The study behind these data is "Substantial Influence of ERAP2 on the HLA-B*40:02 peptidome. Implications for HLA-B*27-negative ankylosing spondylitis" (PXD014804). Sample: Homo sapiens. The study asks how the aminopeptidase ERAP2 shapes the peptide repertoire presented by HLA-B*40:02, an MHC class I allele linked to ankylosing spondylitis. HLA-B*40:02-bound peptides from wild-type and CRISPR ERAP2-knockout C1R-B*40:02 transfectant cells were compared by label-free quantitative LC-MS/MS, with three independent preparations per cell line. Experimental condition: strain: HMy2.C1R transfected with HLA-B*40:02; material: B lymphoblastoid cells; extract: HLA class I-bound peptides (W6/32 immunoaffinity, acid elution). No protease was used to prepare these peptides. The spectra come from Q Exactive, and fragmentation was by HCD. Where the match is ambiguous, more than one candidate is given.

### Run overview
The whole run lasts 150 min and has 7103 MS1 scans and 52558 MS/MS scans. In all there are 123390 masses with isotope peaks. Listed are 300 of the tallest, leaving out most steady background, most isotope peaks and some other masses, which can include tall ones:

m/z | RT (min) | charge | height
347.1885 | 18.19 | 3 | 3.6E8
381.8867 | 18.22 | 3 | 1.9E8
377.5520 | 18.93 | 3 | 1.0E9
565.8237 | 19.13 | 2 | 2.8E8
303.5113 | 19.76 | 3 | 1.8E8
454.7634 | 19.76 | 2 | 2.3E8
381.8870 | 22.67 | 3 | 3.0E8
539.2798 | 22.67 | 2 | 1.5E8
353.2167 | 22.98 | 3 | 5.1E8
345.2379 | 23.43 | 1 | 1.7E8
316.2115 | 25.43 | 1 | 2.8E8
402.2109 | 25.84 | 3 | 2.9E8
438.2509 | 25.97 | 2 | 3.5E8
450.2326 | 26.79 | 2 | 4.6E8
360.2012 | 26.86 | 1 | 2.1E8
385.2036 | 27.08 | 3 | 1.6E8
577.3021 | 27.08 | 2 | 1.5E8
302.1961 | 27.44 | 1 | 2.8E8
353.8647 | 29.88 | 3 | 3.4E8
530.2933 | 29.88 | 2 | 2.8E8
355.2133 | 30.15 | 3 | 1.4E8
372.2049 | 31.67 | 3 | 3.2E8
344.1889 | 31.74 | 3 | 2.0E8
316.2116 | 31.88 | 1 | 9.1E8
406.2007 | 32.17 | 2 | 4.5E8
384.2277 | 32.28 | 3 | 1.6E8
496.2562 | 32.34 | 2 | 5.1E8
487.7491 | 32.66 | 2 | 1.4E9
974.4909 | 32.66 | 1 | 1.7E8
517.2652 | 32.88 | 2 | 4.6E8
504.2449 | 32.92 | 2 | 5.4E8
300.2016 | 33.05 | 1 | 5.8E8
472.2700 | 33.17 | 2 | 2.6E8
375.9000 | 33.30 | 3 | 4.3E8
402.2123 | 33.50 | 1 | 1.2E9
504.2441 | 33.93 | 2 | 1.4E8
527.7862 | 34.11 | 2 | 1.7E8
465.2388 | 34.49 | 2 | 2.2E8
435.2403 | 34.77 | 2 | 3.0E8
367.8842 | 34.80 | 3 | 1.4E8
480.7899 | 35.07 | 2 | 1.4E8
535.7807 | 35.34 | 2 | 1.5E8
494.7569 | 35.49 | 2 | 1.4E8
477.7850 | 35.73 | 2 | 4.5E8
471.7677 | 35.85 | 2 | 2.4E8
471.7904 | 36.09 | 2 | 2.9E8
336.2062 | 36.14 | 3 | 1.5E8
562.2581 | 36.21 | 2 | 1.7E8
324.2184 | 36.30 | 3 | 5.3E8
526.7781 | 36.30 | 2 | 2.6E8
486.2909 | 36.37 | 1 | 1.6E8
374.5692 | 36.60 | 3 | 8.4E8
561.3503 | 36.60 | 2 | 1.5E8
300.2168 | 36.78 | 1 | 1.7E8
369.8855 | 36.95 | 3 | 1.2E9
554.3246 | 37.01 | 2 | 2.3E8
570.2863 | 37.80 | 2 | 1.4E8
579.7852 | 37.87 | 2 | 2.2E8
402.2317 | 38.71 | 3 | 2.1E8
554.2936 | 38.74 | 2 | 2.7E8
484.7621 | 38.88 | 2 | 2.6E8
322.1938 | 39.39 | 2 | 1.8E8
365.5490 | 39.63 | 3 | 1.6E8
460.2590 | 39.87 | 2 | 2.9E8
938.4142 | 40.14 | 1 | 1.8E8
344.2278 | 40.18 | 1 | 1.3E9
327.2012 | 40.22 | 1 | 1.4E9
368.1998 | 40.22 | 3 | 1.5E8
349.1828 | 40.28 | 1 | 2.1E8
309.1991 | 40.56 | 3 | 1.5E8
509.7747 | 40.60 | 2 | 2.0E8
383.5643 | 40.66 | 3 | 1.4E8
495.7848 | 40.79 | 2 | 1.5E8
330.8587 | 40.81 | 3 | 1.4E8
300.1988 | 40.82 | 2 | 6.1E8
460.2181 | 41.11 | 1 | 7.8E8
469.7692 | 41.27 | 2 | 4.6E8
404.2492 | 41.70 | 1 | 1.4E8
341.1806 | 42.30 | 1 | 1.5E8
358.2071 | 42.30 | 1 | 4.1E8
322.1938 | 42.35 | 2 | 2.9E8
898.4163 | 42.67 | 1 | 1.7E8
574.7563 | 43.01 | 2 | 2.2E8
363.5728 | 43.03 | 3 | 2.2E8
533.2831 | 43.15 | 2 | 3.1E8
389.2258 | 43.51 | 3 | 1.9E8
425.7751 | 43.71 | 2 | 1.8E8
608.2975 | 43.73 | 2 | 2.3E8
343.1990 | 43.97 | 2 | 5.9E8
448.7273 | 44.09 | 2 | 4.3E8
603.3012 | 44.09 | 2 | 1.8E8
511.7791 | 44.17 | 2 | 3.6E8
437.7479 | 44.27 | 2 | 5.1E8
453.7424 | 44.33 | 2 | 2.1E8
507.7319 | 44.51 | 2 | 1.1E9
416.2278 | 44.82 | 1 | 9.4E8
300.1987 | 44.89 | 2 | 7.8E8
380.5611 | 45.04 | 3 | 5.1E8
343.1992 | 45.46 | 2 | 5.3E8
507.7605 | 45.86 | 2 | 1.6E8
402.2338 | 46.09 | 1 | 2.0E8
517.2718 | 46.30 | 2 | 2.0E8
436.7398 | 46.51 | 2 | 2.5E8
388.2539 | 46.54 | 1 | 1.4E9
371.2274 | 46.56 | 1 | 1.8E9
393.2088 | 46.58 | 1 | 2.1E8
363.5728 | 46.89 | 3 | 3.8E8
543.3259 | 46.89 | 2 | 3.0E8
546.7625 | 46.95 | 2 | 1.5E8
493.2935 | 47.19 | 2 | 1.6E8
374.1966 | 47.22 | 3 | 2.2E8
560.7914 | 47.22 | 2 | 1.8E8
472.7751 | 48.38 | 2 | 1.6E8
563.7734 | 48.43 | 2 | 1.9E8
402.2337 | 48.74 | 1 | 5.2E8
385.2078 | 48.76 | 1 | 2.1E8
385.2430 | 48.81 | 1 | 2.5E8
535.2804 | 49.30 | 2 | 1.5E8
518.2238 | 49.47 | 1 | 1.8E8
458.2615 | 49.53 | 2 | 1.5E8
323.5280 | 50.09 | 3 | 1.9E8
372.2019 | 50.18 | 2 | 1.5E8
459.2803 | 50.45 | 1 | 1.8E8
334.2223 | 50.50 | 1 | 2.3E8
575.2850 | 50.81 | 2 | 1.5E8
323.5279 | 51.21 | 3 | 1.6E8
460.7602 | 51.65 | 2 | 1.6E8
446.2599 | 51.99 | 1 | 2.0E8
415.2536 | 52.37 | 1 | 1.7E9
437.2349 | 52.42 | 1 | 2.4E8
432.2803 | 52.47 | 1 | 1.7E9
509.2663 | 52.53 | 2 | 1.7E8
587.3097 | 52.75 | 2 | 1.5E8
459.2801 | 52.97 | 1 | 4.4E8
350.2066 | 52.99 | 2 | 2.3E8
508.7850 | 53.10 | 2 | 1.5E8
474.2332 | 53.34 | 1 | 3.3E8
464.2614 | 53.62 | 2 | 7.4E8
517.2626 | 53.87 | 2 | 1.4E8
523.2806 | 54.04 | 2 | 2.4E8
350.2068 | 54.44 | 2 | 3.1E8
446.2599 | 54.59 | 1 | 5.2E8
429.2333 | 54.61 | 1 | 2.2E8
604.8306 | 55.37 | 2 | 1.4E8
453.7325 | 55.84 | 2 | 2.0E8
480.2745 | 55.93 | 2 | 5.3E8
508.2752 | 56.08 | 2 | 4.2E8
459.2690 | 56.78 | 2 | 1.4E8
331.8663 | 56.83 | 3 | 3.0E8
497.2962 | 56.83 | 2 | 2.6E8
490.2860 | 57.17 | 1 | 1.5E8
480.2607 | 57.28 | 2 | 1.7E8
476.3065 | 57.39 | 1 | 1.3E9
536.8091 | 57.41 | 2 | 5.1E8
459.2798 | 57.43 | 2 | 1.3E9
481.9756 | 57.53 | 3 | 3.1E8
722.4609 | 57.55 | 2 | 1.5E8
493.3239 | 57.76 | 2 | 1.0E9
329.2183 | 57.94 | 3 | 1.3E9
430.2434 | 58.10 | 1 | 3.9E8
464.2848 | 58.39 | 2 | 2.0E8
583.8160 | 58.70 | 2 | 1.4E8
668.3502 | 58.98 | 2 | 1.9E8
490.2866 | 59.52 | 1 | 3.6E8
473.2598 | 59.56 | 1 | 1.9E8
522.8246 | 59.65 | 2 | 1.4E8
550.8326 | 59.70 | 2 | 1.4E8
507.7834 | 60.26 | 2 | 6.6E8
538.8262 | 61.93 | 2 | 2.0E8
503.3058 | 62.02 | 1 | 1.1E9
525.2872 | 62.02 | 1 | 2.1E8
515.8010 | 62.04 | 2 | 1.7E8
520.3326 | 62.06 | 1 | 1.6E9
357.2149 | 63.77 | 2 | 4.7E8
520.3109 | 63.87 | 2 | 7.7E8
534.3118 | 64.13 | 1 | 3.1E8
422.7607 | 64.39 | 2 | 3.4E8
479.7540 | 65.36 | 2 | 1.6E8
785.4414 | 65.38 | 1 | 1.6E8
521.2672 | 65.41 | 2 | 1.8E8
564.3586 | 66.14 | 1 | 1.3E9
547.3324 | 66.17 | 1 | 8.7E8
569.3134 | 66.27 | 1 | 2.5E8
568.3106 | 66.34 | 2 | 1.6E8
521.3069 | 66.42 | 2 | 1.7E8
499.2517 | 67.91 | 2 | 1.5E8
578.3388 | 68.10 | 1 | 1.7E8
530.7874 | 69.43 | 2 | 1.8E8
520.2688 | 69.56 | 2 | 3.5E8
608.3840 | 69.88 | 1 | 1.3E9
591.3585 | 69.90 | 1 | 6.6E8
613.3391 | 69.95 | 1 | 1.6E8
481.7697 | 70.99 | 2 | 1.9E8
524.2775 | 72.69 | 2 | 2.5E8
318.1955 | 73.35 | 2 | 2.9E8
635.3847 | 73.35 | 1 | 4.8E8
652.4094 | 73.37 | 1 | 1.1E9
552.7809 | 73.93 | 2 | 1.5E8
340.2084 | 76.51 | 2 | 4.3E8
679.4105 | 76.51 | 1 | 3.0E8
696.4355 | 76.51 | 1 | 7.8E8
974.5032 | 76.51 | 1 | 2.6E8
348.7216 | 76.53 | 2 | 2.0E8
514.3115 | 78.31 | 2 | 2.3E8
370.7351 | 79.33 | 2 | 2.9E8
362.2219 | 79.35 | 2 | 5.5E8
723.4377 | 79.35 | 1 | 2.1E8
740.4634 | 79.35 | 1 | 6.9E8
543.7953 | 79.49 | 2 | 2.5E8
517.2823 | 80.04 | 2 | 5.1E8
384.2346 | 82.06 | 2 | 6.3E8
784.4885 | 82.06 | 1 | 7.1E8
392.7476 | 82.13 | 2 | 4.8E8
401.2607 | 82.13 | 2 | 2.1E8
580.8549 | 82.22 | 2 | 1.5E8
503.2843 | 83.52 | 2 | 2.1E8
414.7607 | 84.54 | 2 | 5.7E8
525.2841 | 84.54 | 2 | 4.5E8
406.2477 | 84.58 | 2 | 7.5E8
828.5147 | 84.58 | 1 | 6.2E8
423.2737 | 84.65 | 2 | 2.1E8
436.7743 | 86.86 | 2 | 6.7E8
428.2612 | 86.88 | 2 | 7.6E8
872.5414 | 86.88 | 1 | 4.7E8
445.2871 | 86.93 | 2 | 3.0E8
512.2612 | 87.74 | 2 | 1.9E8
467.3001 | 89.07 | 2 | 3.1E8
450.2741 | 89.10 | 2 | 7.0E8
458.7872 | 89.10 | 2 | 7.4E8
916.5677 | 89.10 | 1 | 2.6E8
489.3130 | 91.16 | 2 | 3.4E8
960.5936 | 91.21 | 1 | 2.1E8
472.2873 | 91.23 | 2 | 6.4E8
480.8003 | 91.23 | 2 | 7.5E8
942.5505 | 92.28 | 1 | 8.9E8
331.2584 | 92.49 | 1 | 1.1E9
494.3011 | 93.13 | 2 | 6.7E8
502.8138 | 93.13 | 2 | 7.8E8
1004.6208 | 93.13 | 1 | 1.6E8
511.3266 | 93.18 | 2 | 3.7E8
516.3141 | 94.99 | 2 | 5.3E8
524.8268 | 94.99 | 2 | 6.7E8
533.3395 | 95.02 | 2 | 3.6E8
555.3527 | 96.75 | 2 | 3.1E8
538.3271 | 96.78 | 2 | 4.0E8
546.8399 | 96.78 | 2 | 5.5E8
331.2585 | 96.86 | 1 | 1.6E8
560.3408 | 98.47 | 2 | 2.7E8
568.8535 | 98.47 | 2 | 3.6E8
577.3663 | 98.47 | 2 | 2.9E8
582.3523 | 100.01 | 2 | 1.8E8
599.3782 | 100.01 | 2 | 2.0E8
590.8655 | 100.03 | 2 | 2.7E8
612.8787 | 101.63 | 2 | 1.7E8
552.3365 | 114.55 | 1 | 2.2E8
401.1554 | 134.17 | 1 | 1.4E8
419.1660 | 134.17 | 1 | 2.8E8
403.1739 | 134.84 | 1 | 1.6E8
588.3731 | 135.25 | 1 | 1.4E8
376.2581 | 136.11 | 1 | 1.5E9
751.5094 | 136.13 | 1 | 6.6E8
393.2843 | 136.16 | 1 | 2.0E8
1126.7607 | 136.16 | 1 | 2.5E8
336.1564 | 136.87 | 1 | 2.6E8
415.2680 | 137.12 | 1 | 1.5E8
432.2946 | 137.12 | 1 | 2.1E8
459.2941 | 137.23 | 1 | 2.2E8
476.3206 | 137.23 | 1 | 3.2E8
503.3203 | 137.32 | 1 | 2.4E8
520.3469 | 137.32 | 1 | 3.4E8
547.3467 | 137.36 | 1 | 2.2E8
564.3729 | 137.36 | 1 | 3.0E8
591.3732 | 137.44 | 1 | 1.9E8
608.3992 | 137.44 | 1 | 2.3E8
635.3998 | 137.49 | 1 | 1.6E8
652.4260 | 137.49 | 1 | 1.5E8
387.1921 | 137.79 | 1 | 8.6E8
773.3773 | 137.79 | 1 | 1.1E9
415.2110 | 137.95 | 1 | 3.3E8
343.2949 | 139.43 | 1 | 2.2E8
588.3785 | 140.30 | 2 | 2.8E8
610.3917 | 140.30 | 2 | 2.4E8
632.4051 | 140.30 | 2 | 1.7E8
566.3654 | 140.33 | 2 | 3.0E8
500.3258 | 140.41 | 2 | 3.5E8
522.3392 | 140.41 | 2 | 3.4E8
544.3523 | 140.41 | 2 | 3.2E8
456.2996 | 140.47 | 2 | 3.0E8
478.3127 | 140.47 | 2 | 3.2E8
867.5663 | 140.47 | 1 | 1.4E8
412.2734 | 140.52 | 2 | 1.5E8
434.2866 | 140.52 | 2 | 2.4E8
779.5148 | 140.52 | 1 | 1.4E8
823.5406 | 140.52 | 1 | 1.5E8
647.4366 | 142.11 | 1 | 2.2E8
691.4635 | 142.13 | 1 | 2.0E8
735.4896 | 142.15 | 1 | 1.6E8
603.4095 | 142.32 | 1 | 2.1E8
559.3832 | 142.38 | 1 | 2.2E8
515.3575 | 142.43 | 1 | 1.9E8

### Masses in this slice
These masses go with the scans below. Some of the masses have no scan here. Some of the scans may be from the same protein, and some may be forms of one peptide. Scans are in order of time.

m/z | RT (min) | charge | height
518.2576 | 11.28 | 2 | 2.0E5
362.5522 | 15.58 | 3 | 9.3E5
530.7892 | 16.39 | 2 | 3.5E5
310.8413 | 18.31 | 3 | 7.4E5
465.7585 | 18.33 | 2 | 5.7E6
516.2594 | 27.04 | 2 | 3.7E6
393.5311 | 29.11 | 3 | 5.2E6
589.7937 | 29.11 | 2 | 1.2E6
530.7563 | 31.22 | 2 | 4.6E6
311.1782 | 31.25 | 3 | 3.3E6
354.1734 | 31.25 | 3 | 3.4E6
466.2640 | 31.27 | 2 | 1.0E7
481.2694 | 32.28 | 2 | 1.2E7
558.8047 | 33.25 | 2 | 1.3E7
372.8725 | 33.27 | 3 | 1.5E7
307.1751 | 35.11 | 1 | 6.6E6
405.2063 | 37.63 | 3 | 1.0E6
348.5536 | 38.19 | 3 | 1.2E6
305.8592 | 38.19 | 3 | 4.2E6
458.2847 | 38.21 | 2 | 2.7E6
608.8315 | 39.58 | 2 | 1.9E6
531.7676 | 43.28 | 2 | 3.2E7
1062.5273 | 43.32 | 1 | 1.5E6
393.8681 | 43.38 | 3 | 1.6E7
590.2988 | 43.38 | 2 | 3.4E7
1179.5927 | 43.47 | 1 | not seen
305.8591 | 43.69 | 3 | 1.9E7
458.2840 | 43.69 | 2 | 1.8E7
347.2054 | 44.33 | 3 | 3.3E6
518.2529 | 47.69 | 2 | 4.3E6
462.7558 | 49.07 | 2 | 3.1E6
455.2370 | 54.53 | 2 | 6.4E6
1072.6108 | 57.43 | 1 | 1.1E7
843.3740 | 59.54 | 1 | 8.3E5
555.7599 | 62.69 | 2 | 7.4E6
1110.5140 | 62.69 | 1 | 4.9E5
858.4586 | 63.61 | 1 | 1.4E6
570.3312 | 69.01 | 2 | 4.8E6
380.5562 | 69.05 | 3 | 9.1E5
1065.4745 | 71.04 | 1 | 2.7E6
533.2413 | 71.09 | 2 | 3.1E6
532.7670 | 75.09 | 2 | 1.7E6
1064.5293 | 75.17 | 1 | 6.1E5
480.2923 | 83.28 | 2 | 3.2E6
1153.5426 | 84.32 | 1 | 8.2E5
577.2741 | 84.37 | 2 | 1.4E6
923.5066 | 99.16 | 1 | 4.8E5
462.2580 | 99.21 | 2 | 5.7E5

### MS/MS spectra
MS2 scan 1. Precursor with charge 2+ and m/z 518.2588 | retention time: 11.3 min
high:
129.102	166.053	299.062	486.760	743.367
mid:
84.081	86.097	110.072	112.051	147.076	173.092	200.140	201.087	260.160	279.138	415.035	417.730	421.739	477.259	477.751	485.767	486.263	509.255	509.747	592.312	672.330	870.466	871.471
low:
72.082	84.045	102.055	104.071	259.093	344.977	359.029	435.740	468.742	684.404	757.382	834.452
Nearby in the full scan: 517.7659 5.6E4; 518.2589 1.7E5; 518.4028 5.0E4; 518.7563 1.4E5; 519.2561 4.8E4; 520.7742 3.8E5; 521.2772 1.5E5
Candidate peptides:
* GEKKNEALM[+15.9949] (45%)
* other (55%)
Protein: PHD finger protein 3 (PHF3, Q92576), if the peptide is right
Ion assignments:
imm. E-H2O: 84.045
imm. K-NH3: 84.081
imm. L/I: 86.097
imm. E: 102.055
y(1): 166.053
y(2): 279.138
b(8) 2+: 435.740
prec-CH4SO 2+: 486.263
prec-H2O 2+: 509.255
prec-NH3 2+: 509.747
b(7): 757.382
b(8): 870.466

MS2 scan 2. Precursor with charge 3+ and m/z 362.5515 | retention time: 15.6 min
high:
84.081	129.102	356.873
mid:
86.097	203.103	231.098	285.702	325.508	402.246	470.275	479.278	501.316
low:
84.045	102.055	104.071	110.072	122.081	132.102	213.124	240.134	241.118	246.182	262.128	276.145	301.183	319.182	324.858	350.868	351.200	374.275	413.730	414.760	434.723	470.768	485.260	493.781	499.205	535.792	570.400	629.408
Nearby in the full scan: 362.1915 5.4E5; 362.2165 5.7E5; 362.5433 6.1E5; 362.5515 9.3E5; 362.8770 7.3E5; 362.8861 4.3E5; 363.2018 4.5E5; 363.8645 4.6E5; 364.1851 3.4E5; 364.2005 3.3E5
Candidate peptides:
* KEAQKVNRL (99%)
Protein: Kinesin-like protein KIF27 (KIF27, Q86VH2)
Ion assignments:
imm. E-H2O: 84.045
imm. K-NH3: 84.081
imm. L/I: 86.097
imm. E: 102.055
y(1): 132.102
b(2)-H2O: 240.134
b(2)-NH3: 241.118
prec-NH3 3+: 356.873
y(3): 402.246
y(7) 2+: 414.760
y(8)-H2O 2+: 470.275
y(8)-NH3 2+: 470.768
y(8) 2+: 479.278
y(4): 501.316
y(5): 629.408

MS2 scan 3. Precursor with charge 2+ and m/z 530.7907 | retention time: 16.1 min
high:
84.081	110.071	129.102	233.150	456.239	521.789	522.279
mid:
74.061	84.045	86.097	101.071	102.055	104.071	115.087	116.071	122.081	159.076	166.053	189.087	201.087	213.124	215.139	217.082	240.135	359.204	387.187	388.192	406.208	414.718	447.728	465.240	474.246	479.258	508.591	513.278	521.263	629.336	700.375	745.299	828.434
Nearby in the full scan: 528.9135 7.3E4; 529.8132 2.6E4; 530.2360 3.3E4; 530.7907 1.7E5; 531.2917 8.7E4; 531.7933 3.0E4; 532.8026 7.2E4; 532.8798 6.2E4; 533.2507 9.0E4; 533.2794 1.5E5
Candidate peptides:
* REKSQAQTL (95%)
Protein: Centrosomal protein of 95 kDa (CEP95, Q96GE4)
Ion assignments:
imm. T: 74.061
imm. E-H2O: 84.045
imm. K-NH3: 84.081
imm. L/I: 86.097
imm. Q: 101.071
imm. E: 102.055
y(2)-H2O: 215.139
y(2): 233.150
b(7)-NH3 2+: 406.208
b(7) 2+: 414.718
b(8)-H2O 2+: 456.239
b(8) 2+: 465.240
prec-H2O 2+: 521.789
prec-NH3 2+: 522.279
b(5): 629.336
b(6): 700.375
b(7): 828.434

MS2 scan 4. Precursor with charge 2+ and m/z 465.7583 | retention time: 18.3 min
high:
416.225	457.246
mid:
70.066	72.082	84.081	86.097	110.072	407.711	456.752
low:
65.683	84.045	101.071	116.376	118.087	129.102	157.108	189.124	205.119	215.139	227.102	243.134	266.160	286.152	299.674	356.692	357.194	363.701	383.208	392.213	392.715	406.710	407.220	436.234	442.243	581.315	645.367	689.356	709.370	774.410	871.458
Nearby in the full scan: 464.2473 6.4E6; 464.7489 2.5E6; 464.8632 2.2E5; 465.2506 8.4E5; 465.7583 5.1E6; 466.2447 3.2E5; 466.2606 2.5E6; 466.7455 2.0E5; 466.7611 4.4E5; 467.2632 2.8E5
Candidate peptides:
* REVGRQSV (99%)
Protein: Integrin beta-7 (ITGB7, P26010)
Ion assignments:
imm. V: 72.082
imm. E-H2O: 84.045
imm. Q: 101.071
y(1): 118.087
y(2): 205.119
b(2): 286.152
b(5) 2+: 299.674
b(6) 2+: 363.701
b(7) 2+: 407.220
b(4): 442.243
prec-H2O 2+: 456.752
prec-NH3 2+: 457.246
b(5)-NH3: 581.315
y(6): 645.367
b(6)-NH3: 709.370
y(7): 774.410

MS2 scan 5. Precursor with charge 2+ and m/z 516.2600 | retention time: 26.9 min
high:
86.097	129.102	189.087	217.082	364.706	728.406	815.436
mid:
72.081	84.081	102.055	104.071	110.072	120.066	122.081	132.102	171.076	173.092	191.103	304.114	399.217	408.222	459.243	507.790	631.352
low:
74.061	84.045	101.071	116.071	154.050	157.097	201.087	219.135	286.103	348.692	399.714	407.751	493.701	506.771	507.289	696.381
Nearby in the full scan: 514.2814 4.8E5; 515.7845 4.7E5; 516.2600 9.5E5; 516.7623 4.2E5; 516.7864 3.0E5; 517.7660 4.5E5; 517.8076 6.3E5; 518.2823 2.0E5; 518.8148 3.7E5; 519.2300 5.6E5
Candidate peptides:
* SESPNGRIAT (98%)
Protein: Lipid droplet-associated hydrolase (LDAH, Q9H6V9)
Ion assignments:
imm. T: 74.061
imm. E-H2O: 84.045
imm. L/I: 86.097
y(1)-H2O: 102.055
y(1): 120.066
y(2)-H2O: 173.092
a(2): 189.087
y(2): 191.103
b(2): 217.082
b(3)-H2O: 286.103
b(3): 304.114
y(7) 2+: 364.706
y(8)-H2O 2+: 399.217
y(8) 2+: 408.222
y(6): 631.352
y(7): 728.406
y(8): 815.436

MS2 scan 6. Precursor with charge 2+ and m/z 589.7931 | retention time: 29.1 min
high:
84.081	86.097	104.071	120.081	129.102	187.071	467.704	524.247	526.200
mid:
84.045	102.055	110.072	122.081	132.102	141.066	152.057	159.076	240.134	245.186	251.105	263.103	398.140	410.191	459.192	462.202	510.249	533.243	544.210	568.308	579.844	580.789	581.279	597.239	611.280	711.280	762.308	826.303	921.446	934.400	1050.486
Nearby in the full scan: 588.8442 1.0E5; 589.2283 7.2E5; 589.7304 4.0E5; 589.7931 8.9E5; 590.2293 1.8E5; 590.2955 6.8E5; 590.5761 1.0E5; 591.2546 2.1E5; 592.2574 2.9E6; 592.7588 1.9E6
Candidate peptides:
* KESEHHADLL (99%)
Protein: Centromere protein F (CENPF, P49454)
Ion assignments:
imm. E-H2O: 84.045
imm. K-NH3: 84.081
imm. L/I: 86.097
imm. E: 102.055
imm. H: 110.072
y(1): 132.102
b(2)-H2O: 240.134
y(2): 245.186
b(7) 2+: 410.191
b(8)-NH3 2+: 459.192
b(8) 2+: 467.704
b(9) 2+: 524.247
y(5): 568.308
prec-H2O 2+: 580.789
prec-NH3 2+: 581.279
b(5): 611.280
y(8): 921.446
b(8): 934.400
y(9): 1050.486

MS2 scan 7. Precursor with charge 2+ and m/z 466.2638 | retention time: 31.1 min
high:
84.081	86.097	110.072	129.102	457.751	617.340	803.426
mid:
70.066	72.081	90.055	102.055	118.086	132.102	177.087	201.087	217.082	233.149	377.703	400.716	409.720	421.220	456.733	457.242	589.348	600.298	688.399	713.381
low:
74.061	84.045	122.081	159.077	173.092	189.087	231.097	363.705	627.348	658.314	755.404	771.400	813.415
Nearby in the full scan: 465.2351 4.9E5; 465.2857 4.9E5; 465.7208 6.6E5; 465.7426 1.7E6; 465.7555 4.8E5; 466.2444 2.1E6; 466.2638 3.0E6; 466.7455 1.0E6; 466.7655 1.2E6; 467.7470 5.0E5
Candidate peptides:
* KDIRGETL (99%)
Protein: Retinol dehydrogenase 13 (RDH13, Q8NBN7)
Ion assignments:
imm. T: 74.061
imm. E-H2O: 84.045
imm. K-NH3: 84.081
imm. L/I: 86.097
imm. E: 102.055
y(1): 132.102
y(2): 233.149
b(7) 2+: 400.716
prec-NH3 2+: 457.751
y(6): 688.399
y(7): 803.426

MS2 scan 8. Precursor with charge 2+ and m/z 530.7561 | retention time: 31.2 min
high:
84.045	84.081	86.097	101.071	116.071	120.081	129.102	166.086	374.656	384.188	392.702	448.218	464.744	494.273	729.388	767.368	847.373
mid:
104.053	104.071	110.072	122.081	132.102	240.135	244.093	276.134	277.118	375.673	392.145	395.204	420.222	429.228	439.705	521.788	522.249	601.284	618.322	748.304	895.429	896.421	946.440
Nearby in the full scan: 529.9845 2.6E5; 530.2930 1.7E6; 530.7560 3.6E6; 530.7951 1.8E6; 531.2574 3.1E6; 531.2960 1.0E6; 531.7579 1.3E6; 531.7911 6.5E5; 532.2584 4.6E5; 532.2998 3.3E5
Candidate peptides:
* KEHVGTDQF (99%)
Protein: NADH dehydrogenase [ubiquinone] 1 alpha subcomplex assembly factor 2 (NDUFAF2, Q8N183)
Ion assignments:
imm. E-H2O: 84.045
imm. K-NH3: 84.081
imm. Q: 101.071
imm. H: 110.072
imm. F: 120.081
y(1): 166.086
b(2)-H2O: 240.135
y(2)-H2O: 276.134
y(2)-NH3: 277.118
b(7)-NH3 2+: 375.673
b(7) 2+: 384.188
y(3)-NH3: 392.145
b(3): 395.204
b(8)-NH3 2+: 439.705
b(8) 2+: 448.218
b(4): 494.273
prec-NH3 2+: 522.249
b(7): 767.368
b(8): 895.429

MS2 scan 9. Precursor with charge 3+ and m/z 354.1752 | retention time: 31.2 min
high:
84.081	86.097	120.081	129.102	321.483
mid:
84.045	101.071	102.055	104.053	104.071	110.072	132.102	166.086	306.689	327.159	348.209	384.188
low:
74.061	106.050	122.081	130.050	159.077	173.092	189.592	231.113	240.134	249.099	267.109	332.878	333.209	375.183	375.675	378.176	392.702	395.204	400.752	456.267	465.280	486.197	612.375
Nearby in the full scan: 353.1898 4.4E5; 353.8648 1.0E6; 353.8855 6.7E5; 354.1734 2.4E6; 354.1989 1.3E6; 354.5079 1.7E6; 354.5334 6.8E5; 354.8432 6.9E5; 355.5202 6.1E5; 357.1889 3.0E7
Same neutral mass as scan 8, at another charge and at about the same time. The peaks in common include scan 8's b(3), b(7) 2+ and y(1).
Candidate peptides:
* KEHVGTDQF (90%)
Protein: NADH dehydrogenase [ubiquinone] 1 alpha subcomplex assembly factor 2 (NDUFAF2, Q8N183)
Ion assignments:
imm. T: 74.061
imm. E-H2O: 84.045
imm. K-NH3: 84.081
imm. Q: 101.071
imm. E: 102.055
imm. H: 110.072
imm. F: 120.081
y(1): 166.086
b(3)-NH3 2+: 189.592
b(2)-H2O: 240.134
b(7)-H2O 2+: 375.183
b(7)-NH3 2+: 375.675
b(3)-NH3: 378.176
b(7) 2+: 384.188
b(3): 395.204

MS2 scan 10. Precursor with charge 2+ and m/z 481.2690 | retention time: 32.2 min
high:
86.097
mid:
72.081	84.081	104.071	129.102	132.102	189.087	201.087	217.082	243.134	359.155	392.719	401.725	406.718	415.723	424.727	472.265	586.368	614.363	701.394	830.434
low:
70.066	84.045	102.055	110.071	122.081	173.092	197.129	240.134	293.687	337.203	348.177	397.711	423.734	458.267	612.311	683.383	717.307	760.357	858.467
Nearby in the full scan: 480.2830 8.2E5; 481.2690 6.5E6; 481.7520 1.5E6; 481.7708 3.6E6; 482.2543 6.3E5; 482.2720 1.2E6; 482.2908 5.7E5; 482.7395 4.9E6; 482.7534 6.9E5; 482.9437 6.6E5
Candidate peptides:
* REKSISEL (55%)
* KRESISEL (25%)
* other (20%)
Another sequence also explains some of the peaks.
Protein: Centromere protein F (CENPF, P49454), if the peptide is right
Ion assignments (top candidate):
imm. E-H2O: 84.045
imm. K-NH3: 84.081
imm. L/I: 86.097
imm. E: 102.055
y(1): 132.102
internal SE-CO: 189.087
internal SE: 217.082
y(2)-H2O: 243.134
y(3): 348.177
b(7)-H2O 2+: 406.718
b(7) 2+: 415.723
prec-H2O 2+: 472.265
a(5): 586.368
b(5): 614.363
b(6)-H2O: 683.383
b(6): 701.394
b(7): 830.434

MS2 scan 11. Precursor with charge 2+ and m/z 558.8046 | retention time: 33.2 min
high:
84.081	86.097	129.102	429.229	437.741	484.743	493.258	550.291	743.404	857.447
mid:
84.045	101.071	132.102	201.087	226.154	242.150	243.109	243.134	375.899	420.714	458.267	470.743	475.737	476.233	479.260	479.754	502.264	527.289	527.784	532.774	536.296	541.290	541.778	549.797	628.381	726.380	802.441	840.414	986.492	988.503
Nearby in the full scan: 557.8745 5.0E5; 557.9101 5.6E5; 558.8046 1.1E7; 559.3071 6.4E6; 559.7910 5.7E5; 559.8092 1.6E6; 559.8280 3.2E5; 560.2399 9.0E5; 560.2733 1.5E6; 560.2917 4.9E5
Candidate peptides:
* KERTLDNQL (99%)
Protein: Integrin beta-7 (ITGB7, P26010)
Ion assignments:
imm. E-H2O: 84.045
imm. K-NH3: 84.081
imm. L/I: 86.097
imm. Q: 101.071
y(1): 132.102
y(2)-H2O: 242.150
internal NQ: 243.109
y(2)-NH3: 243.134
b(7)-NH3 2+: 420.714
b(7) 2+: 429.229
b(8)-NH3 2+: 484.743
b(8) 2+: 493.258
prec-H2O 2+: 549.797
prec-NH3 2+: 550.291
b(5): 628.381
b(6)-NH3: 726.380
b(6): 743.404
b(7)-NH3: 840.414
b(7): 857.447
y(8): 988.503

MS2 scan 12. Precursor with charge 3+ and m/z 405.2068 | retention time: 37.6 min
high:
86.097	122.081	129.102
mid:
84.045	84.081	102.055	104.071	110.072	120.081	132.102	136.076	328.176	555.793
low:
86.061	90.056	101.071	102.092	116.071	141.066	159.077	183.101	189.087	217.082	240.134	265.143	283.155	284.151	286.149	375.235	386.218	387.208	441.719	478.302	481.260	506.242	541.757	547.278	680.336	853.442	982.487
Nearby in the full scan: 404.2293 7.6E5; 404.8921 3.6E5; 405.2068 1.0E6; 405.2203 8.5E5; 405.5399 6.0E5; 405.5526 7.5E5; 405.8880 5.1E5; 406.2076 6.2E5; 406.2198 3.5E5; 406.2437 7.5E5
Candidate peptides:
* SEKASIEHEAL (90%)
Protein: Centromere protein F (CENPF, P49454)
Ion assignments:
imm. E-H2O: 84.045
imm. K-NH3: 84.081
imm. L/I: 86.097
imm. E: 102.055
imm. H: 110.072
y(1): 132.102
a(2): 189.087
b(2): 217.082
b(8) 2+: 441.719
b(9) 2+: 506.242
b(10) 2+: 541.757

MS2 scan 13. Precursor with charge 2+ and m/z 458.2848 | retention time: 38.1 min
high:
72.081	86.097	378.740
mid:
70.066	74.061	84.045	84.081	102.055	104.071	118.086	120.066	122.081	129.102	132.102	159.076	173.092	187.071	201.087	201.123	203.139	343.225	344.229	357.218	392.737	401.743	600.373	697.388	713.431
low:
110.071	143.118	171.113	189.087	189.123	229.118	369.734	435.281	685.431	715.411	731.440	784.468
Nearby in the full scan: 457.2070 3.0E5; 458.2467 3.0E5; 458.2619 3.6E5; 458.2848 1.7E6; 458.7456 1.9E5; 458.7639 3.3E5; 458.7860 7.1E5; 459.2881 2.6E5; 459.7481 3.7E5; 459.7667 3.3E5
Candidate peptides:
* LDRKTVAL (85%)
* other (15%)
Protein: Serine/threonine-protein kinase Nek6 (NEK6, Q9HC98)
Ion assignments:
imm. V: 72.081
imm. T: 74.061
imm. K-NH3: 84.081
imm. L/I: 86.097
y(1): 132.102
internal VA-CO: 143.118
internal VA: 171.113
a(2): 201.123
y(2): 203.139
b(2): 229.118
y(6) 2+: 344.229
b(6) 2+: 357.218
b(7) 2+: 392.737
y(7) 2+: 401.743
a(6): 685.431
b(6): 713.431
b(7): 784.468

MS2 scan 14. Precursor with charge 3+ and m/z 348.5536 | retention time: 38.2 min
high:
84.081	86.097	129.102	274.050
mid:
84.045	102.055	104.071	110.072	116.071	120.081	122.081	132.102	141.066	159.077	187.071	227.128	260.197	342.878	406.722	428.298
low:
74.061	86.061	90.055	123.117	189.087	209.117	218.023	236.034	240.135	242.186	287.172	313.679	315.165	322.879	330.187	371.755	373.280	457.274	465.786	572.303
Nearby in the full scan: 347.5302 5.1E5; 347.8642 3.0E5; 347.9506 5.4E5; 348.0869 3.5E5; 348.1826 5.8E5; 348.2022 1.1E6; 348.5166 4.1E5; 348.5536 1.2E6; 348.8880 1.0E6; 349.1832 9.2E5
Candidate peptides:
* KEKDAVLKL (55%)
* KLSDNILKL (40%)
Another sequence also explains some of the peaks.
Protein: MAP kinase-activated protein kinase 3 (MAPKAPK3, Q16644), if the peptide is right
Ion assignments (top candidate):
imm. E-H2O: 84.045
imm. K-NH3: 84.081
imm. L/I: 86.097
imm. E: 102.055
y(1): 132.102
b(2)-H2O: 240.135
y(2)-H2O: 242.186
y(2): 260.197
internal KDA: 315.165
prec-NH3 3+: 342.878
y(3): 373.280
b(5): 572.303

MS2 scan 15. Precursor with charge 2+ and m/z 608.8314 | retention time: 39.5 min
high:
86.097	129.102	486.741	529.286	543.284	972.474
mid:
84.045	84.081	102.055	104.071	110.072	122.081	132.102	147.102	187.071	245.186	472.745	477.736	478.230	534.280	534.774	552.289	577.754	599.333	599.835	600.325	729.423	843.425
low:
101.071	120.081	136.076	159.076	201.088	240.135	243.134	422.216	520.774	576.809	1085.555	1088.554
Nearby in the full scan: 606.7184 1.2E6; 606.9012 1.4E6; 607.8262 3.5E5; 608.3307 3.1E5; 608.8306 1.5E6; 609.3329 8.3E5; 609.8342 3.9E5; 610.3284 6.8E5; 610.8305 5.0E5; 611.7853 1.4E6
Candidate peptides:
* KEREATQELI (99%)
Protein: Rab11 family-interacting protein 4 (RAB11FIP4, Q86YS3)
Ion assignments:
imm. E-H2O: 84.045
imm. K-NH3: 84.081
imm. L/I: 86.097
imm. Q: 101.071
imm. E: 102.055
y(1): 132.102
internal EA: 201.088
b(2)-H2O: 240.135
internal EL: 243.134
y(2): 245.186
b(7) 2+: 422.216
b(8)-H2O 2+: 477.736
b(8)-NH3 2+: 478.230
b(8) 2+: 486.741
b(9)-H2O 2+: 534.280
b(9)-NH3 2+: 534.774
b(4): 543.284
prec-H2O 2+: 599.835
prec-NH3 2+: 600.325
b(7): 843.425
b(8): 972.474
b(9): 1085.555
y(9): 1088.554

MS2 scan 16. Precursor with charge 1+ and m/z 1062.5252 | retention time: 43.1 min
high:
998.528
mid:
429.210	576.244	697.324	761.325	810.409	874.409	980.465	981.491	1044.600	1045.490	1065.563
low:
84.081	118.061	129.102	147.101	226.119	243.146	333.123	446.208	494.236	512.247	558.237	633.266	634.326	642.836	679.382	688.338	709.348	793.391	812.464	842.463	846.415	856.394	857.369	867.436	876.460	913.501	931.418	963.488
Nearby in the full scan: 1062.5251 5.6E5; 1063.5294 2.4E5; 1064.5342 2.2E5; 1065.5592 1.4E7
Candidate peptides:
* GENKM[+15.9949]GQLGL (99%)
Protein: Protein RCC2 (RCC2, Q9P258)
Ion assignments:
imm. K-NH3: 84.081
internal M[+15.9949]GQ: 333.123
b(4): 429.210
internal M[+15.9949]GQL: 446.208
b(5)-CH4SO: 512.247
b(5)-H2O: 558.237
b(5): 576.244
b(6): 633.266
y(6): 634.326
b(7)-CH4SO: 697.324
b(7): 761.325
b(8)-CH4SO: 810.409
y(8)-CH4SO: 812.464
a(8): 846.415
b(8)-H2O: 856.394
b(9)-CH4SO: 867.436
b(8): 874.409
y(8): 876.460
prec-CH4SO: 998.528
prec-NH3: 1045.490

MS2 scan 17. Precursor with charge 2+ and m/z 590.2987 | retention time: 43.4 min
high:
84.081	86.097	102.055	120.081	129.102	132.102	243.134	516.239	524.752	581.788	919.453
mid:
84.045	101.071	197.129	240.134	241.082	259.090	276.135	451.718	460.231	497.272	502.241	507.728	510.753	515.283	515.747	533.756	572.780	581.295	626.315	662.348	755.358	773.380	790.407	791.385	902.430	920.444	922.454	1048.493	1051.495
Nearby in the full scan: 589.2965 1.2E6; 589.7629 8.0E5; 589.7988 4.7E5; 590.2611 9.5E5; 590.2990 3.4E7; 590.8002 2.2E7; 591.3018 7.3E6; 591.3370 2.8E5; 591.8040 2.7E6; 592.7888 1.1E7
Candidate peptides:
* KEKEFQEEL (99%)
Protein: Centromere protein F (CENPF, P49454)
Ion assignments:
imm. E-H2O: 84.045
imm. K-NH3: 84.081
imm. L/I: 86.097
imm. Q: 101.071
imm. E: 102.055
imm. F: 120.081
y(1): 132.102
b(2)-H2O: 240.134
internal EE-H2O: 241.082
y(2)-H2O: 243.134
internal EE: 259.090
internal FQ: 276.135
b(7)-NH3 2+: 451.718
b(7) 2+: 460.231
b(4)-H2O: 497.272
b(4): 515.283
b(8)-H2O 2+: 515.747
b(8)-NH3 2+: 516.239
b(8) 2+: 524.752
prec-H2O 2+: 581.295
prec-NH3 2+: 581.788
b(5): 662.348
b(6)-NH3: 773.380
b(6): 790.407
b(7)-NH3: 902.430
b(7): 919.453
y(7): 922.454
b(8): 1048.493
y(8): 1051.495

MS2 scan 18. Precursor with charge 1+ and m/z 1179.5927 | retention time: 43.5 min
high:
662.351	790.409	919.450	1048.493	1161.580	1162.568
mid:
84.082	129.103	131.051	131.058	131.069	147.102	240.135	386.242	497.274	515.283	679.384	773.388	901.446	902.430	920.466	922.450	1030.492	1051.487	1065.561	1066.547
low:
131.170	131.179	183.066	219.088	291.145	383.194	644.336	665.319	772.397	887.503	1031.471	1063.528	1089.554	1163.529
Same neutral mass as scan 17, in a different charge state and at about the same time. The peaks in common include scan 17's b(4), b(5), b(6), b(7), b(8), y(7) and y(8).
Candidate peptides:
* KEKEFQEEL (99%)
Protein: Centromere protein F (CENPF, P49454)
Ion assignments:
imm. K-NH3: 84.082
b(3): 386.242
b(4)-H2O: 497.274
b(4): 515.283
b(5)-H2O: 644.336
b(5): 662.351
y(5): 665.319
b(6)-H2O: 772.397
b(6)-NH3: 773.388
b(6): 790.409
b(7)-H2O: 901.446
b(7)-NH3: 902.430
b(7): 919.450
y(7): 922.450
b(8)-H2O: 1030.492
b(8)-NH3: 1031.471
b(8): 1048.493
y(8): 1051.487
prec-H2O: 1161.580
prec-NH3: 1162.568

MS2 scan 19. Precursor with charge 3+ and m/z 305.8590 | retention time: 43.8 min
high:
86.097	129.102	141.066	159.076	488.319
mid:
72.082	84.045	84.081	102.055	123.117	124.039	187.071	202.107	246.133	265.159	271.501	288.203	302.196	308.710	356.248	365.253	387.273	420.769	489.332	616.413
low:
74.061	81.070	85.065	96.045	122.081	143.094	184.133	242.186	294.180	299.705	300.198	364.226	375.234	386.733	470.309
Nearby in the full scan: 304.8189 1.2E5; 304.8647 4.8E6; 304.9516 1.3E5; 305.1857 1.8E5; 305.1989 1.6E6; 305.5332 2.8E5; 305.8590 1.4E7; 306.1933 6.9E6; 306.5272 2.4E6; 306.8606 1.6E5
Candidate peptides:
* GELKTVRL (98%)
Protein: Probable RNA-binding protein 19 (RBM19, Q9Y4C8)
Ion assignments:
imm. V: 72.082
imm. T: 74.061
imm. E-H2O: 84.045
imm. K-NH3: 84.081
imm. L/I: 86.097
imm. E: 102.055
a(2): 159.076
b(2): 187.071
internal LK: 242.186
y(2): 288.203
y(5)-H2O 2+: 299.705
y(5)-NH3 2+: 300.198
y(5) 2+: 308.710
y(6)-H2O 2+: 356.248
y(6) 2+: 365.253
y(3): 387.273
y(7)-H2O 2+: 420.769
y(4)-H2O: 470.309
y(4): 488.319
y(5): 616.413

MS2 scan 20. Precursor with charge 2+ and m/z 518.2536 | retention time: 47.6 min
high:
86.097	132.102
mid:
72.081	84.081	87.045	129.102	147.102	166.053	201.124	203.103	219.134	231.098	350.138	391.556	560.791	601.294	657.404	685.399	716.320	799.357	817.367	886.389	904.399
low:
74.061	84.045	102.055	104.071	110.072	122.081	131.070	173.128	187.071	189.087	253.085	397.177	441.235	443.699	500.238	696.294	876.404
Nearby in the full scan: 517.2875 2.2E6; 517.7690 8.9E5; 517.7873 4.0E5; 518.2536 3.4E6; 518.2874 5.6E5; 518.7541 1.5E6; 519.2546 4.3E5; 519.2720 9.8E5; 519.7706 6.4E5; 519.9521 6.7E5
Candidate peptides:
* SDRLEDTSL (90%)
Protein: Rab11 family-interacting protein 4 (RAB11FIP4, Q86YS3)
Ion assignments:
imm. T: 74.061
imm. E-H2O: 84.045
imm. L/I: 86.097
imm. E: 102.055
y(1): 132.102
internal TS: 189.087
y(2)-H2O: 201.124
y(2): 219.134
b(8)-H2O 2+: 443.699
b(5): 601.294
b(6): 716.320
b(7)-H2O: 799.357
b(7): 817.367
a(8): 876.404
b(8)-H2O: 886.389
b(8): 904.399

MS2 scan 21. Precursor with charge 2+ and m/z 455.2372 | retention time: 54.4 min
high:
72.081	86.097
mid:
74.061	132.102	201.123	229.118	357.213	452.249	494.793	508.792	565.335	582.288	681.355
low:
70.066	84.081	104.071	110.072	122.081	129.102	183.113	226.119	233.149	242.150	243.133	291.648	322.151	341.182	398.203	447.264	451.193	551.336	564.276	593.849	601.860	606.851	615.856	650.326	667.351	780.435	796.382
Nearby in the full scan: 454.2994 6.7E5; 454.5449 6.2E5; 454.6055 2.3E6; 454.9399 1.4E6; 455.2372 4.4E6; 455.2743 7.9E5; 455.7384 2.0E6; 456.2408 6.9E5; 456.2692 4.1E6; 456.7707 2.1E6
Candidate peptides:
* IDVPSHEL (99%)
Protein: PHD finger protein 3 (PHF3, Q92576)
Ion assignments:
imm. P: 70.066
imm. V: 72.081
imm. L/I: 86.097
imm. H: 110.072
y(1): 132.102
a(2): 201.123
b(2): 229.118
y(2)-H2O: 243.133
y(5) 2+: 291.648
internal PSH: 322.151
y(6) 2+: 341.182
y(3): 398.203
internal PSHE: 451.193
y(5)-H2O: 564.276
y(5): 582.288
y(6): 681.355
y(7): 796.382

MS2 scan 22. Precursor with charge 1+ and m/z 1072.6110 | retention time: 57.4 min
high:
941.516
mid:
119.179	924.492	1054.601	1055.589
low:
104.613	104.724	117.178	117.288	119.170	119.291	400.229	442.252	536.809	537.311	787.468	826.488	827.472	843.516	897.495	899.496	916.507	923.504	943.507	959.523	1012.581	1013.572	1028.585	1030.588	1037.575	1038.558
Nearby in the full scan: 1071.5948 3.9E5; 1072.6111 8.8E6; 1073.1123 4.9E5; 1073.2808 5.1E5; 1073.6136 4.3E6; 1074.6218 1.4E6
Candidate peptides:
* RERGITIDI (75%)
* RERGITLDL (25%)
I/L variants: identical fragment masses.
Protein: Elongation factor 1-alpha 1 (EEF1A1, P68104) (or a close relative)
Ion assignments (top candidate):
b(3): 442.252
y(7): 787.468
b(7): 826.488
y(8): 916.507
b(8)-H2O: 923.504
b(8)-NH3: 924.492
b(8): 941.516
prec-H2O: 1054.601
prec-NH3: 1055.589

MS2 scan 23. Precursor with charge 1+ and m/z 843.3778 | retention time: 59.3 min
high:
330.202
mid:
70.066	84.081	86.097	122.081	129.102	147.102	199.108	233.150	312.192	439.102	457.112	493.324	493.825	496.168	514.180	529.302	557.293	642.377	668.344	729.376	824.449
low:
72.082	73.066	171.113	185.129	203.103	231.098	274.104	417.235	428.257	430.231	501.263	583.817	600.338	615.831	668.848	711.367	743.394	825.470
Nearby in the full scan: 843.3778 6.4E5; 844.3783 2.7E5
Candidate peptides:
* [-17.0265]-QEADSPTL (90%)
Protein: Integrin beta-7 (ITGB7, P26010)
Ion assignments:
imm. P: 70.066
imm. L/I: 86.097
y(2): 233.150
internal ADS: 274.104
y(3)-H2O: 312.192
y(3): 330.202
y(4): 417.235
b(5)-H2O: 496.168
b(5): 514.180

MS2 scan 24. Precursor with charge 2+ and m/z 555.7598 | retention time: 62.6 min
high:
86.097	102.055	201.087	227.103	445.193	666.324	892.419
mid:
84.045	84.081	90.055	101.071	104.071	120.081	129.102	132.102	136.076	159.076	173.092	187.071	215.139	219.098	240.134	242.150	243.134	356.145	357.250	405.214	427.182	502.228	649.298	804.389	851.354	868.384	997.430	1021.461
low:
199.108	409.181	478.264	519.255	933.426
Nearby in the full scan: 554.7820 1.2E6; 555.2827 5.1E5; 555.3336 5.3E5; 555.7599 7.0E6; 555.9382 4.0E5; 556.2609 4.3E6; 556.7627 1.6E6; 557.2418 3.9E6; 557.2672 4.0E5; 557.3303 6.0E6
Candidate peptides:
* KEFNFPEEA (99%)
Protein: Serine/threonine-protein phosphatase 6 regulatory subunit 1 (PPP6R1, Q9UPN7)
Ion assignments:
imm. E-H2O: 84.045
imm. K-NH3: 84.081
y(1): 90.055
imm. E: 102.055
imm. F: 120.081
internal PE-CO: 199.108
y(2)-H2O: 201.087
y(2): 219.098
internal PE: 227.103
b(2)-H2O: 240.134
internal PEE: 356.145
b(3): 405.214
y(4)-H2O: 427.182
y(4): 445.193
b(4)-NH3: 502.228
b(4): 519.255
b(5)-NH3: 649.298
b(5): 666.324
b(7): 892.419
b(8): 1021.461

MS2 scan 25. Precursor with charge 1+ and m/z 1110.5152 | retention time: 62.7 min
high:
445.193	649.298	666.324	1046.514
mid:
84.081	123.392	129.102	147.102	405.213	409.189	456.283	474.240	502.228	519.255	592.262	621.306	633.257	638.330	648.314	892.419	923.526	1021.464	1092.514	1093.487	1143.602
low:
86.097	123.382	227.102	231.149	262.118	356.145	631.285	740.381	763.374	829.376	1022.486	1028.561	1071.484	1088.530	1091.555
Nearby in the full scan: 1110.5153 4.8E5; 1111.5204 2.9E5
Same neutral mass as scan 24, at another charge and at about the same time. Recurring here: that scan's b(3), b(4), b(5), b(7), b(8) and y(4).
Candidate peptides:
* KEFNFPEEA (99%)
Protein: Serine/threonine-protein phosphatase 6 regulatory subunit 1 (PPP6R1, Q9UPN7)
Ion assignments:
imm. K-NH3: 84.081
internal PE: 227.102
internal FN: 262.118
internal PEE: 356.145
b(3): 405.213
internal FNF: 409.189
y(4): 445.193
b(4)-NH3: 502.228
b(4): 519.255
y(5): 592.262
a(5): 638.330
b(5)-H2O: 648.314
b(5)-NH3: 649.298
b(5): 666.324
b(6): 763.374
b(7): 892.419
b(8): 1021.464
prec-NH3: 1093.487

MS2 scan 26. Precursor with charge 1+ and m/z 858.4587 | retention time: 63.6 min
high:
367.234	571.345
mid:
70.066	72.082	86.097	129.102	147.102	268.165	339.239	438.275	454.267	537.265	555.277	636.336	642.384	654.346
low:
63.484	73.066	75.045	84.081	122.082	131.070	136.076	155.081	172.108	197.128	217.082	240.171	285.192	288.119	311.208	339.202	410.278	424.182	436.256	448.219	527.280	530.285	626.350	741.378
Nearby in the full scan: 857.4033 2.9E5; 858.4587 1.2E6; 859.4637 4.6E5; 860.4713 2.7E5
Candidate peptides:
* SEAPGLVSV (99%)
Protein: Protein FAM234A (FAM234A, Q9H0X4)
Ion assignments:
imm. P: 70.066
imm. V: 72.082
imm. L/I: 86.097
internal PG: 155.081
b(2): 217.082
internal PGL: 268.165
b(3): 288.119
internal APGL: 339.202
internal PGLV: 367.234
b(5)-H2O: 424.182
internal PGLVS: 454.267
a(6): 527.280
b(6)-H2O: 537.265
b(6): 555.277
y(6): 571.345
a(7): 626.350
b(7)-H2O: 636.336
y(7): 642.384
b(7): 654.346
b(8): 741.378

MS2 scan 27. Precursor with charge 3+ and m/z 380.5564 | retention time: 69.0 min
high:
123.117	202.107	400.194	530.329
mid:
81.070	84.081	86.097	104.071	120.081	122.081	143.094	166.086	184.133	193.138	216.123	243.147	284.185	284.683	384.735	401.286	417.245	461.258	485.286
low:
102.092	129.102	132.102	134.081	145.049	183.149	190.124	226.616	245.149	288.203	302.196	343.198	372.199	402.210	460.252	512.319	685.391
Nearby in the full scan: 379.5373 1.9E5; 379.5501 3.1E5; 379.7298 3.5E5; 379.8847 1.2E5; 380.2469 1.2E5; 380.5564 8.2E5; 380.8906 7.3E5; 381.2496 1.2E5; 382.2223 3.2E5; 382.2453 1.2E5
Candidate peptides:
* RENPLELRL (99%)
Protein: Rho GTPase-activating protein 9 (ARHGAP9, Q9BRR9)
Ion assignments:
imm. L/I: 86.097
y(1): 132.102
y(2): 288.203
a(3): 372.199
b(3): 400.194
y(3): 401.286
y(4)-H2O: 512.319
y(4): 530.329

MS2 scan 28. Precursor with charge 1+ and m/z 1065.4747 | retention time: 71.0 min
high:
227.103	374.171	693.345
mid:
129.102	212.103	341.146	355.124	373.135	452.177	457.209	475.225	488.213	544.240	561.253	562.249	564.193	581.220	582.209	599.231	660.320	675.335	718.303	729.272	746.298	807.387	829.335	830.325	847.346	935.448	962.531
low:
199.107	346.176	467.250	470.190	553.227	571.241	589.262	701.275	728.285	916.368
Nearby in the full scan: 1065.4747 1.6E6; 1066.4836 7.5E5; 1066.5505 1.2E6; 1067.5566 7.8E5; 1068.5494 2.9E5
Candidate peptides:
* EENPEFTSL (99%)
Protein: Protein THEMIS2 (THEMIS2, Q5TEJ8)
Ion assignments:
internal PE-CO: 199.107
internal NP: 212.103
internal PE: 227.103
internal ENP: 341.146
b(3): 373.135
internal PEF: 374.171
b(4)-H2O: 452.177
y(4): 467.250
b(4): 470.190
internal NPEF: 488.213
internal PEFTS: 562.249
b(5)-H2O: 581.220
b(5)-NH3: 582.209
b(5): 599.231
y(6)-H2O: 675.335
y(6): 693.345
a(6): 718.303
b(6)-H2O: 728.285
b(6)-NH3: 729.272
b(6): 746.298
y(7): 807.387
b(7)-H2O: 829.335
b(7)-NH3: 830.325
b(7): 847.346
b(8)-H2O: 916.368

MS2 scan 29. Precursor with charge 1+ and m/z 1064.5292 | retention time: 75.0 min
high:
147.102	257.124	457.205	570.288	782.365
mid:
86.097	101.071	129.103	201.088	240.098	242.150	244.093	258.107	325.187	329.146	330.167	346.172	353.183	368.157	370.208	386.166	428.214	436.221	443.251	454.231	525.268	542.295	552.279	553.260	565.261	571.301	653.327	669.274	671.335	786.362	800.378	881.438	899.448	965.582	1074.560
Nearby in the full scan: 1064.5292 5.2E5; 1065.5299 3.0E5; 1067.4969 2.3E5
Candidate peptides:
* AEQQITEVF (99%)
Protein: Proliferation marker protein Ki-67 (MKI67, P46013)
Ion assignments:
imm. L/I: 86.097
imm. Q: 101.071
b(2): 201.088
internal EQ-H2O: 240.098
internal QI: 242.150
internal QQ: 257.124
internal EQ: 258.107
b(3): 329.146
internal TEV: 330.167
internal EQQ-H2O: 368.157
internal QQI: 370.208
internal EQQ: 386.166
internal ITEV: 443.251
b(4): 457.205
a(5): 542.295
b(5)-H2O: 552.279
b(5)-NH3: 553.260
b(5): 570.288
b(6)-H2O: 653.327
b(6): 671.335
b(7)-H2O: 782.365
b(7): 800.378
b(8)-H2O: 881.438
b(8): 899.448

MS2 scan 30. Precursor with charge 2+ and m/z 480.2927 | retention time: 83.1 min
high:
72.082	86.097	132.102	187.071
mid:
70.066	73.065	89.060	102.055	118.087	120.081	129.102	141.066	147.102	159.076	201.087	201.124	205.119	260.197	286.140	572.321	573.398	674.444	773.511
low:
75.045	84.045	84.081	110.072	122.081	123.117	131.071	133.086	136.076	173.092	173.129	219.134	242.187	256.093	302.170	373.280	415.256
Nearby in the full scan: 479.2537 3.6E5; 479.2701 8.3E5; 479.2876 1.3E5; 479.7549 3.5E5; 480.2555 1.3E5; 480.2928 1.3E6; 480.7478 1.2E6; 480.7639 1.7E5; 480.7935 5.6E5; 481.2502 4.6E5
Candidate peptides:
* GEVTSLLKL (99%)
Protein: NGFI-A-binding protein 2 (NAB2, Q15742)
Ion assignments:
imm. V: 72.082
imm. E-H2O: 84.045
imm. K-NH3: 84.081
imm. L/I: 86.097
imm. E: 102.055
y(1): 132.102
a(2): 159.076
internal VT-CO: 173.129
b(2): 187.071
internal VT: 201.124
y(2)-H2O: 242.187
y(2): 260.197
b(3): 286.140
internal TSL: 302.170
y(3): 373.280
internal TSLL: 415.256
y(5): 573.398
y(6): 674.444
y(7): 773.511

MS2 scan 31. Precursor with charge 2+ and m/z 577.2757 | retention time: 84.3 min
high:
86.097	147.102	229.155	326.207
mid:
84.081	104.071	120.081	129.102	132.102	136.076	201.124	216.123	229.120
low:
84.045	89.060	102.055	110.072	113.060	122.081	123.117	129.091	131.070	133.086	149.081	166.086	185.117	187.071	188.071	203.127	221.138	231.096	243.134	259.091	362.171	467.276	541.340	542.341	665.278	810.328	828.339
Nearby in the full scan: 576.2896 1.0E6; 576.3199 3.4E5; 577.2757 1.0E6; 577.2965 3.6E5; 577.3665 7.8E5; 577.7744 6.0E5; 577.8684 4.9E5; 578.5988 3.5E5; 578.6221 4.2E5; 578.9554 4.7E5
Candidate peptides:
* VESFSDYPPL (99%)
Protein: Elongation factor 1-alpha 1 (EEF1A1, P68104) (or a close relative)
Ion assignments:
imm. E-H2O: 84.045
imm. L/I: 86.097
imm. E: 102.055
imm. F: 120.081
y(1): 132.102
imm. Y: 136.076
a(2): 201.124
b(2): 229.120
y(2): 229.155
y(3): 326.207
b(6): 665.278
b(7)-H2O: 810.328
b(7): 828.339

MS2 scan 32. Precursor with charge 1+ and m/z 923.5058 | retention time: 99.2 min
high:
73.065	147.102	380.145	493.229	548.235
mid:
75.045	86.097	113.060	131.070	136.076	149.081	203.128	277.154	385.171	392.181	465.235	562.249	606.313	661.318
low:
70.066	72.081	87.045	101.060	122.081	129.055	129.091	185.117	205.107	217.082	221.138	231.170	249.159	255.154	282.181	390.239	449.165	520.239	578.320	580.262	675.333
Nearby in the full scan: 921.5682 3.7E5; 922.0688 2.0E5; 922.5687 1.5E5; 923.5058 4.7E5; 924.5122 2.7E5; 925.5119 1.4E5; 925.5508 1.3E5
Candidate peptides:
* TDYIISVL (85%)
* other (15%)
Protein: Serine/threonine-protein kinase SMG1 (SMG1, Q96Q15)
Ion assignments:
imm. V: 72.081
imm. L/I: 86.097
imm. Y: 136.076
b(2): 217.082
y(2): 231.170
b(3): 380.145
internal YII: 390.239
internal DYI: 392.181
a(4): 465.235
b(4): 493.229
a(5): 578.320
b(5): 606.313
b(6)-H2O: 675.333

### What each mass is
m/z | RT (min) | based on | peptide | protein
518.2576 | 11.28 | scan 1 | GEKKNEALM[+15.9949] (only a guess) | PHF3, if the peptide is right
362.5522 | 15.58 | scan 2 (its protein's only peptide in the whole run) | KEAQKVNRL | KIF27 (rests on one peptide)
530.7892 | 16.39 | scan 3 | REKSQAQTL | CEP95
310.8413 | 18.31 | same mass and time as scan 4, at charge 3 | REVGRQSV | ITGB7
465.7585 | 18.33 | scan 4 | REVGRQSV | ITGB7
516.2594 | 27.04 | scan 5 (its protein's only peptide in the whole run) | SESPNGRIAT | LDAH (rests on one peptide)
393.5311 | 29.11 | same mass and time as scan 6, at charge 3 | KESEHHADLL | CENPF
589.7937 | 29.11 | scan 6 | KESEHHADLL | CENPF
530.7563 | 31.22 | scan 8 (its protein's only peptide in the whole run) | KEHVGTDQF | NDUFAF2 (rests on one peptide)
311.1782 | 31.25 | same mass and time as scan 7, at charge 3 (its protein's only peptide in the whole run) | KDIRGETL | RDH13 (rests on one peptide)
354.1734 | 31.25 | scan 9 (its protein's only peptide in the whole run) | KEHVGTDQF | NDUFAF2 (rests on one peptide)
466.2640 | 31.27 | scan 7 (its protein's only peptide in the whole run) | KDIRGETL | RDH13 (rests on one peptide)
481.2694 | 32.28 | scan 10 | REKSISEL (uncertain) | CENPF, if the peptide is right
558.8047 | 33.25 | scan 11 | KERTLDNQL | ITGB7
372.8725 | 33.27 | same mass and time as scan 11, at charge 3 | KERTLDNQL | ITGB7
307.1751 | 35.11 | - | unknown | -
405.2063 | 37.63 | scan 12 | SEKASIEHEAL | CENPF
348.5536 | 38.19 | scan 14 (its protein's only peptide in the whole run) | KEKDAVLKL (uncertain) | MAPKAPK3, if the peptide is right (rests on one peptide)
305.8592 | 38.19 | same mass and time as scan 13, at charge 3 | LDRKTVAL | NEK6
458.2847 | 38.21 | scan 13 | LDRKTVAL | NEK6
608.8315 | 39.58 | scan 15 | KEREATQELI | RAB11FIP4
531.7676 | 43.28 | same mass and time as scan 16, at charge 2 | GENKM[+15.9949]GQLGL | RCC2
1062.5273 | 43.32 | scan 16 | GENKM[+15.9949]GQLGL | RCC2
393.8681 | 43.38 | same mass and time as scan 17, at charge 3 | KEKEFQEEL | CENPF
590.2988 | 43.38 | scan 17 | KEKEFQEEL | CENPF
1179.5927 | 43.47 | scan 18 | KEKEFQEEL | CENPF
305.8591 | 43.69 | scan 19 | GELKTVRL | RBM19
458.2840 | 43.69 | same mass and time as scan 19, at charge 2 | GELKTVRL | RBM19
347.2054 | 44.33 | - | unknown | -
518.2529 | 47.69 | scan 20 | SDRLEDTSL | RAB11FIP4
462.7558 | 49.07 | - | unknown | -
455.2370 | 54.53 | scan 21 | IDVPSHEL | PHF3
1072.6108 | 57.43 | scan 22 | RERGITIDI (I or L uncertain) | EEF1A1 (or a close relative)
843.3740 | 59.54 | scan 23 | [-17.0265]-QEADSPTL | ITGB7
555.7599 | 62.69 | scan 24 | KEFNFPEEA | PPP6R1
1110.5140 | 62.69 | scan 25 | KEFNFPEEA | PPP6R1
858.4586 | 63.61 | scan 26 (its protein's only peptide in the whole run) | SEAPGLVSV | FAM234A (rests on one peptide)
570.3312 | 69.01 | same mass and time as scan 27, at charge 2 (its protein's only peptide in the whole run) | RENPLELRL | ARHGAP9 (rests on one peptide)
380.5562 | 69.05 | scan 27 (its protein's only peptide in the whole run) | RENPLELRL | ARHGAP9 (rests on one peptide)
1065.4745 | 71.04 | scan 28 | EENPEFTSL | THEMIS2
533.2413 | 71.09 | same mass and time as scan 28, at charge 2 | EENPEFTSL | THEMIS2
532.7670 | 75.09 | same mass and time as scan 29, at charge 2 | AEQQITEVF | MKI67
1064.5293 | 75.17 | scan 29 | AEQQITEVF | MKI67
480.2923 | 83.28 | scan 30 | GEVTSLLKL | NAB2
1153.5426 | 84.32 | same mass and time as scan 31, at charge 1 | VESFSDYPPL | EEF1A1 (or a close relative)
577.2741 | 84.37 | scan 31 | VESFSDYPPL | EEF1A1 (or a close relative)
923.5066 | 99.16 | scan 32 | TDYIISVL | SMG1
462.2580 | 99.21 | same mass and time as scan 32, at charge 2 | TDYIISVL | SMG1

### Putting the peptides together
- Scans 4, 11 and 23: 3 peptides of Integrin beta-7 (ITGB7, P26010). These scans cover residues 244-251, 689-697 and 791-798 of its 798 residues.
- Scans 6, 12, 17 and 18: 3 peptides of Centromere protein F (CENPF, P49454). These scans cover residues 392-400, 1909-1919 and 2325-2334 of its 3114 residues. Scan 10 may belong here too.
- Scans 15 and 20: 2 peptides of Rab11 family-interacting protein 4 (RAB11FIP4, Q86YS3). These scans cover residues 458-466 and 491-500 of its 637 residues.
- Scans 22 and 31: 2 peptides of Elongation factor 1-alpha 1 (EEF1A1, P68104). These scans cover residues 67-75 and 412-421 of its 462 residues. Each could also come from a close relative.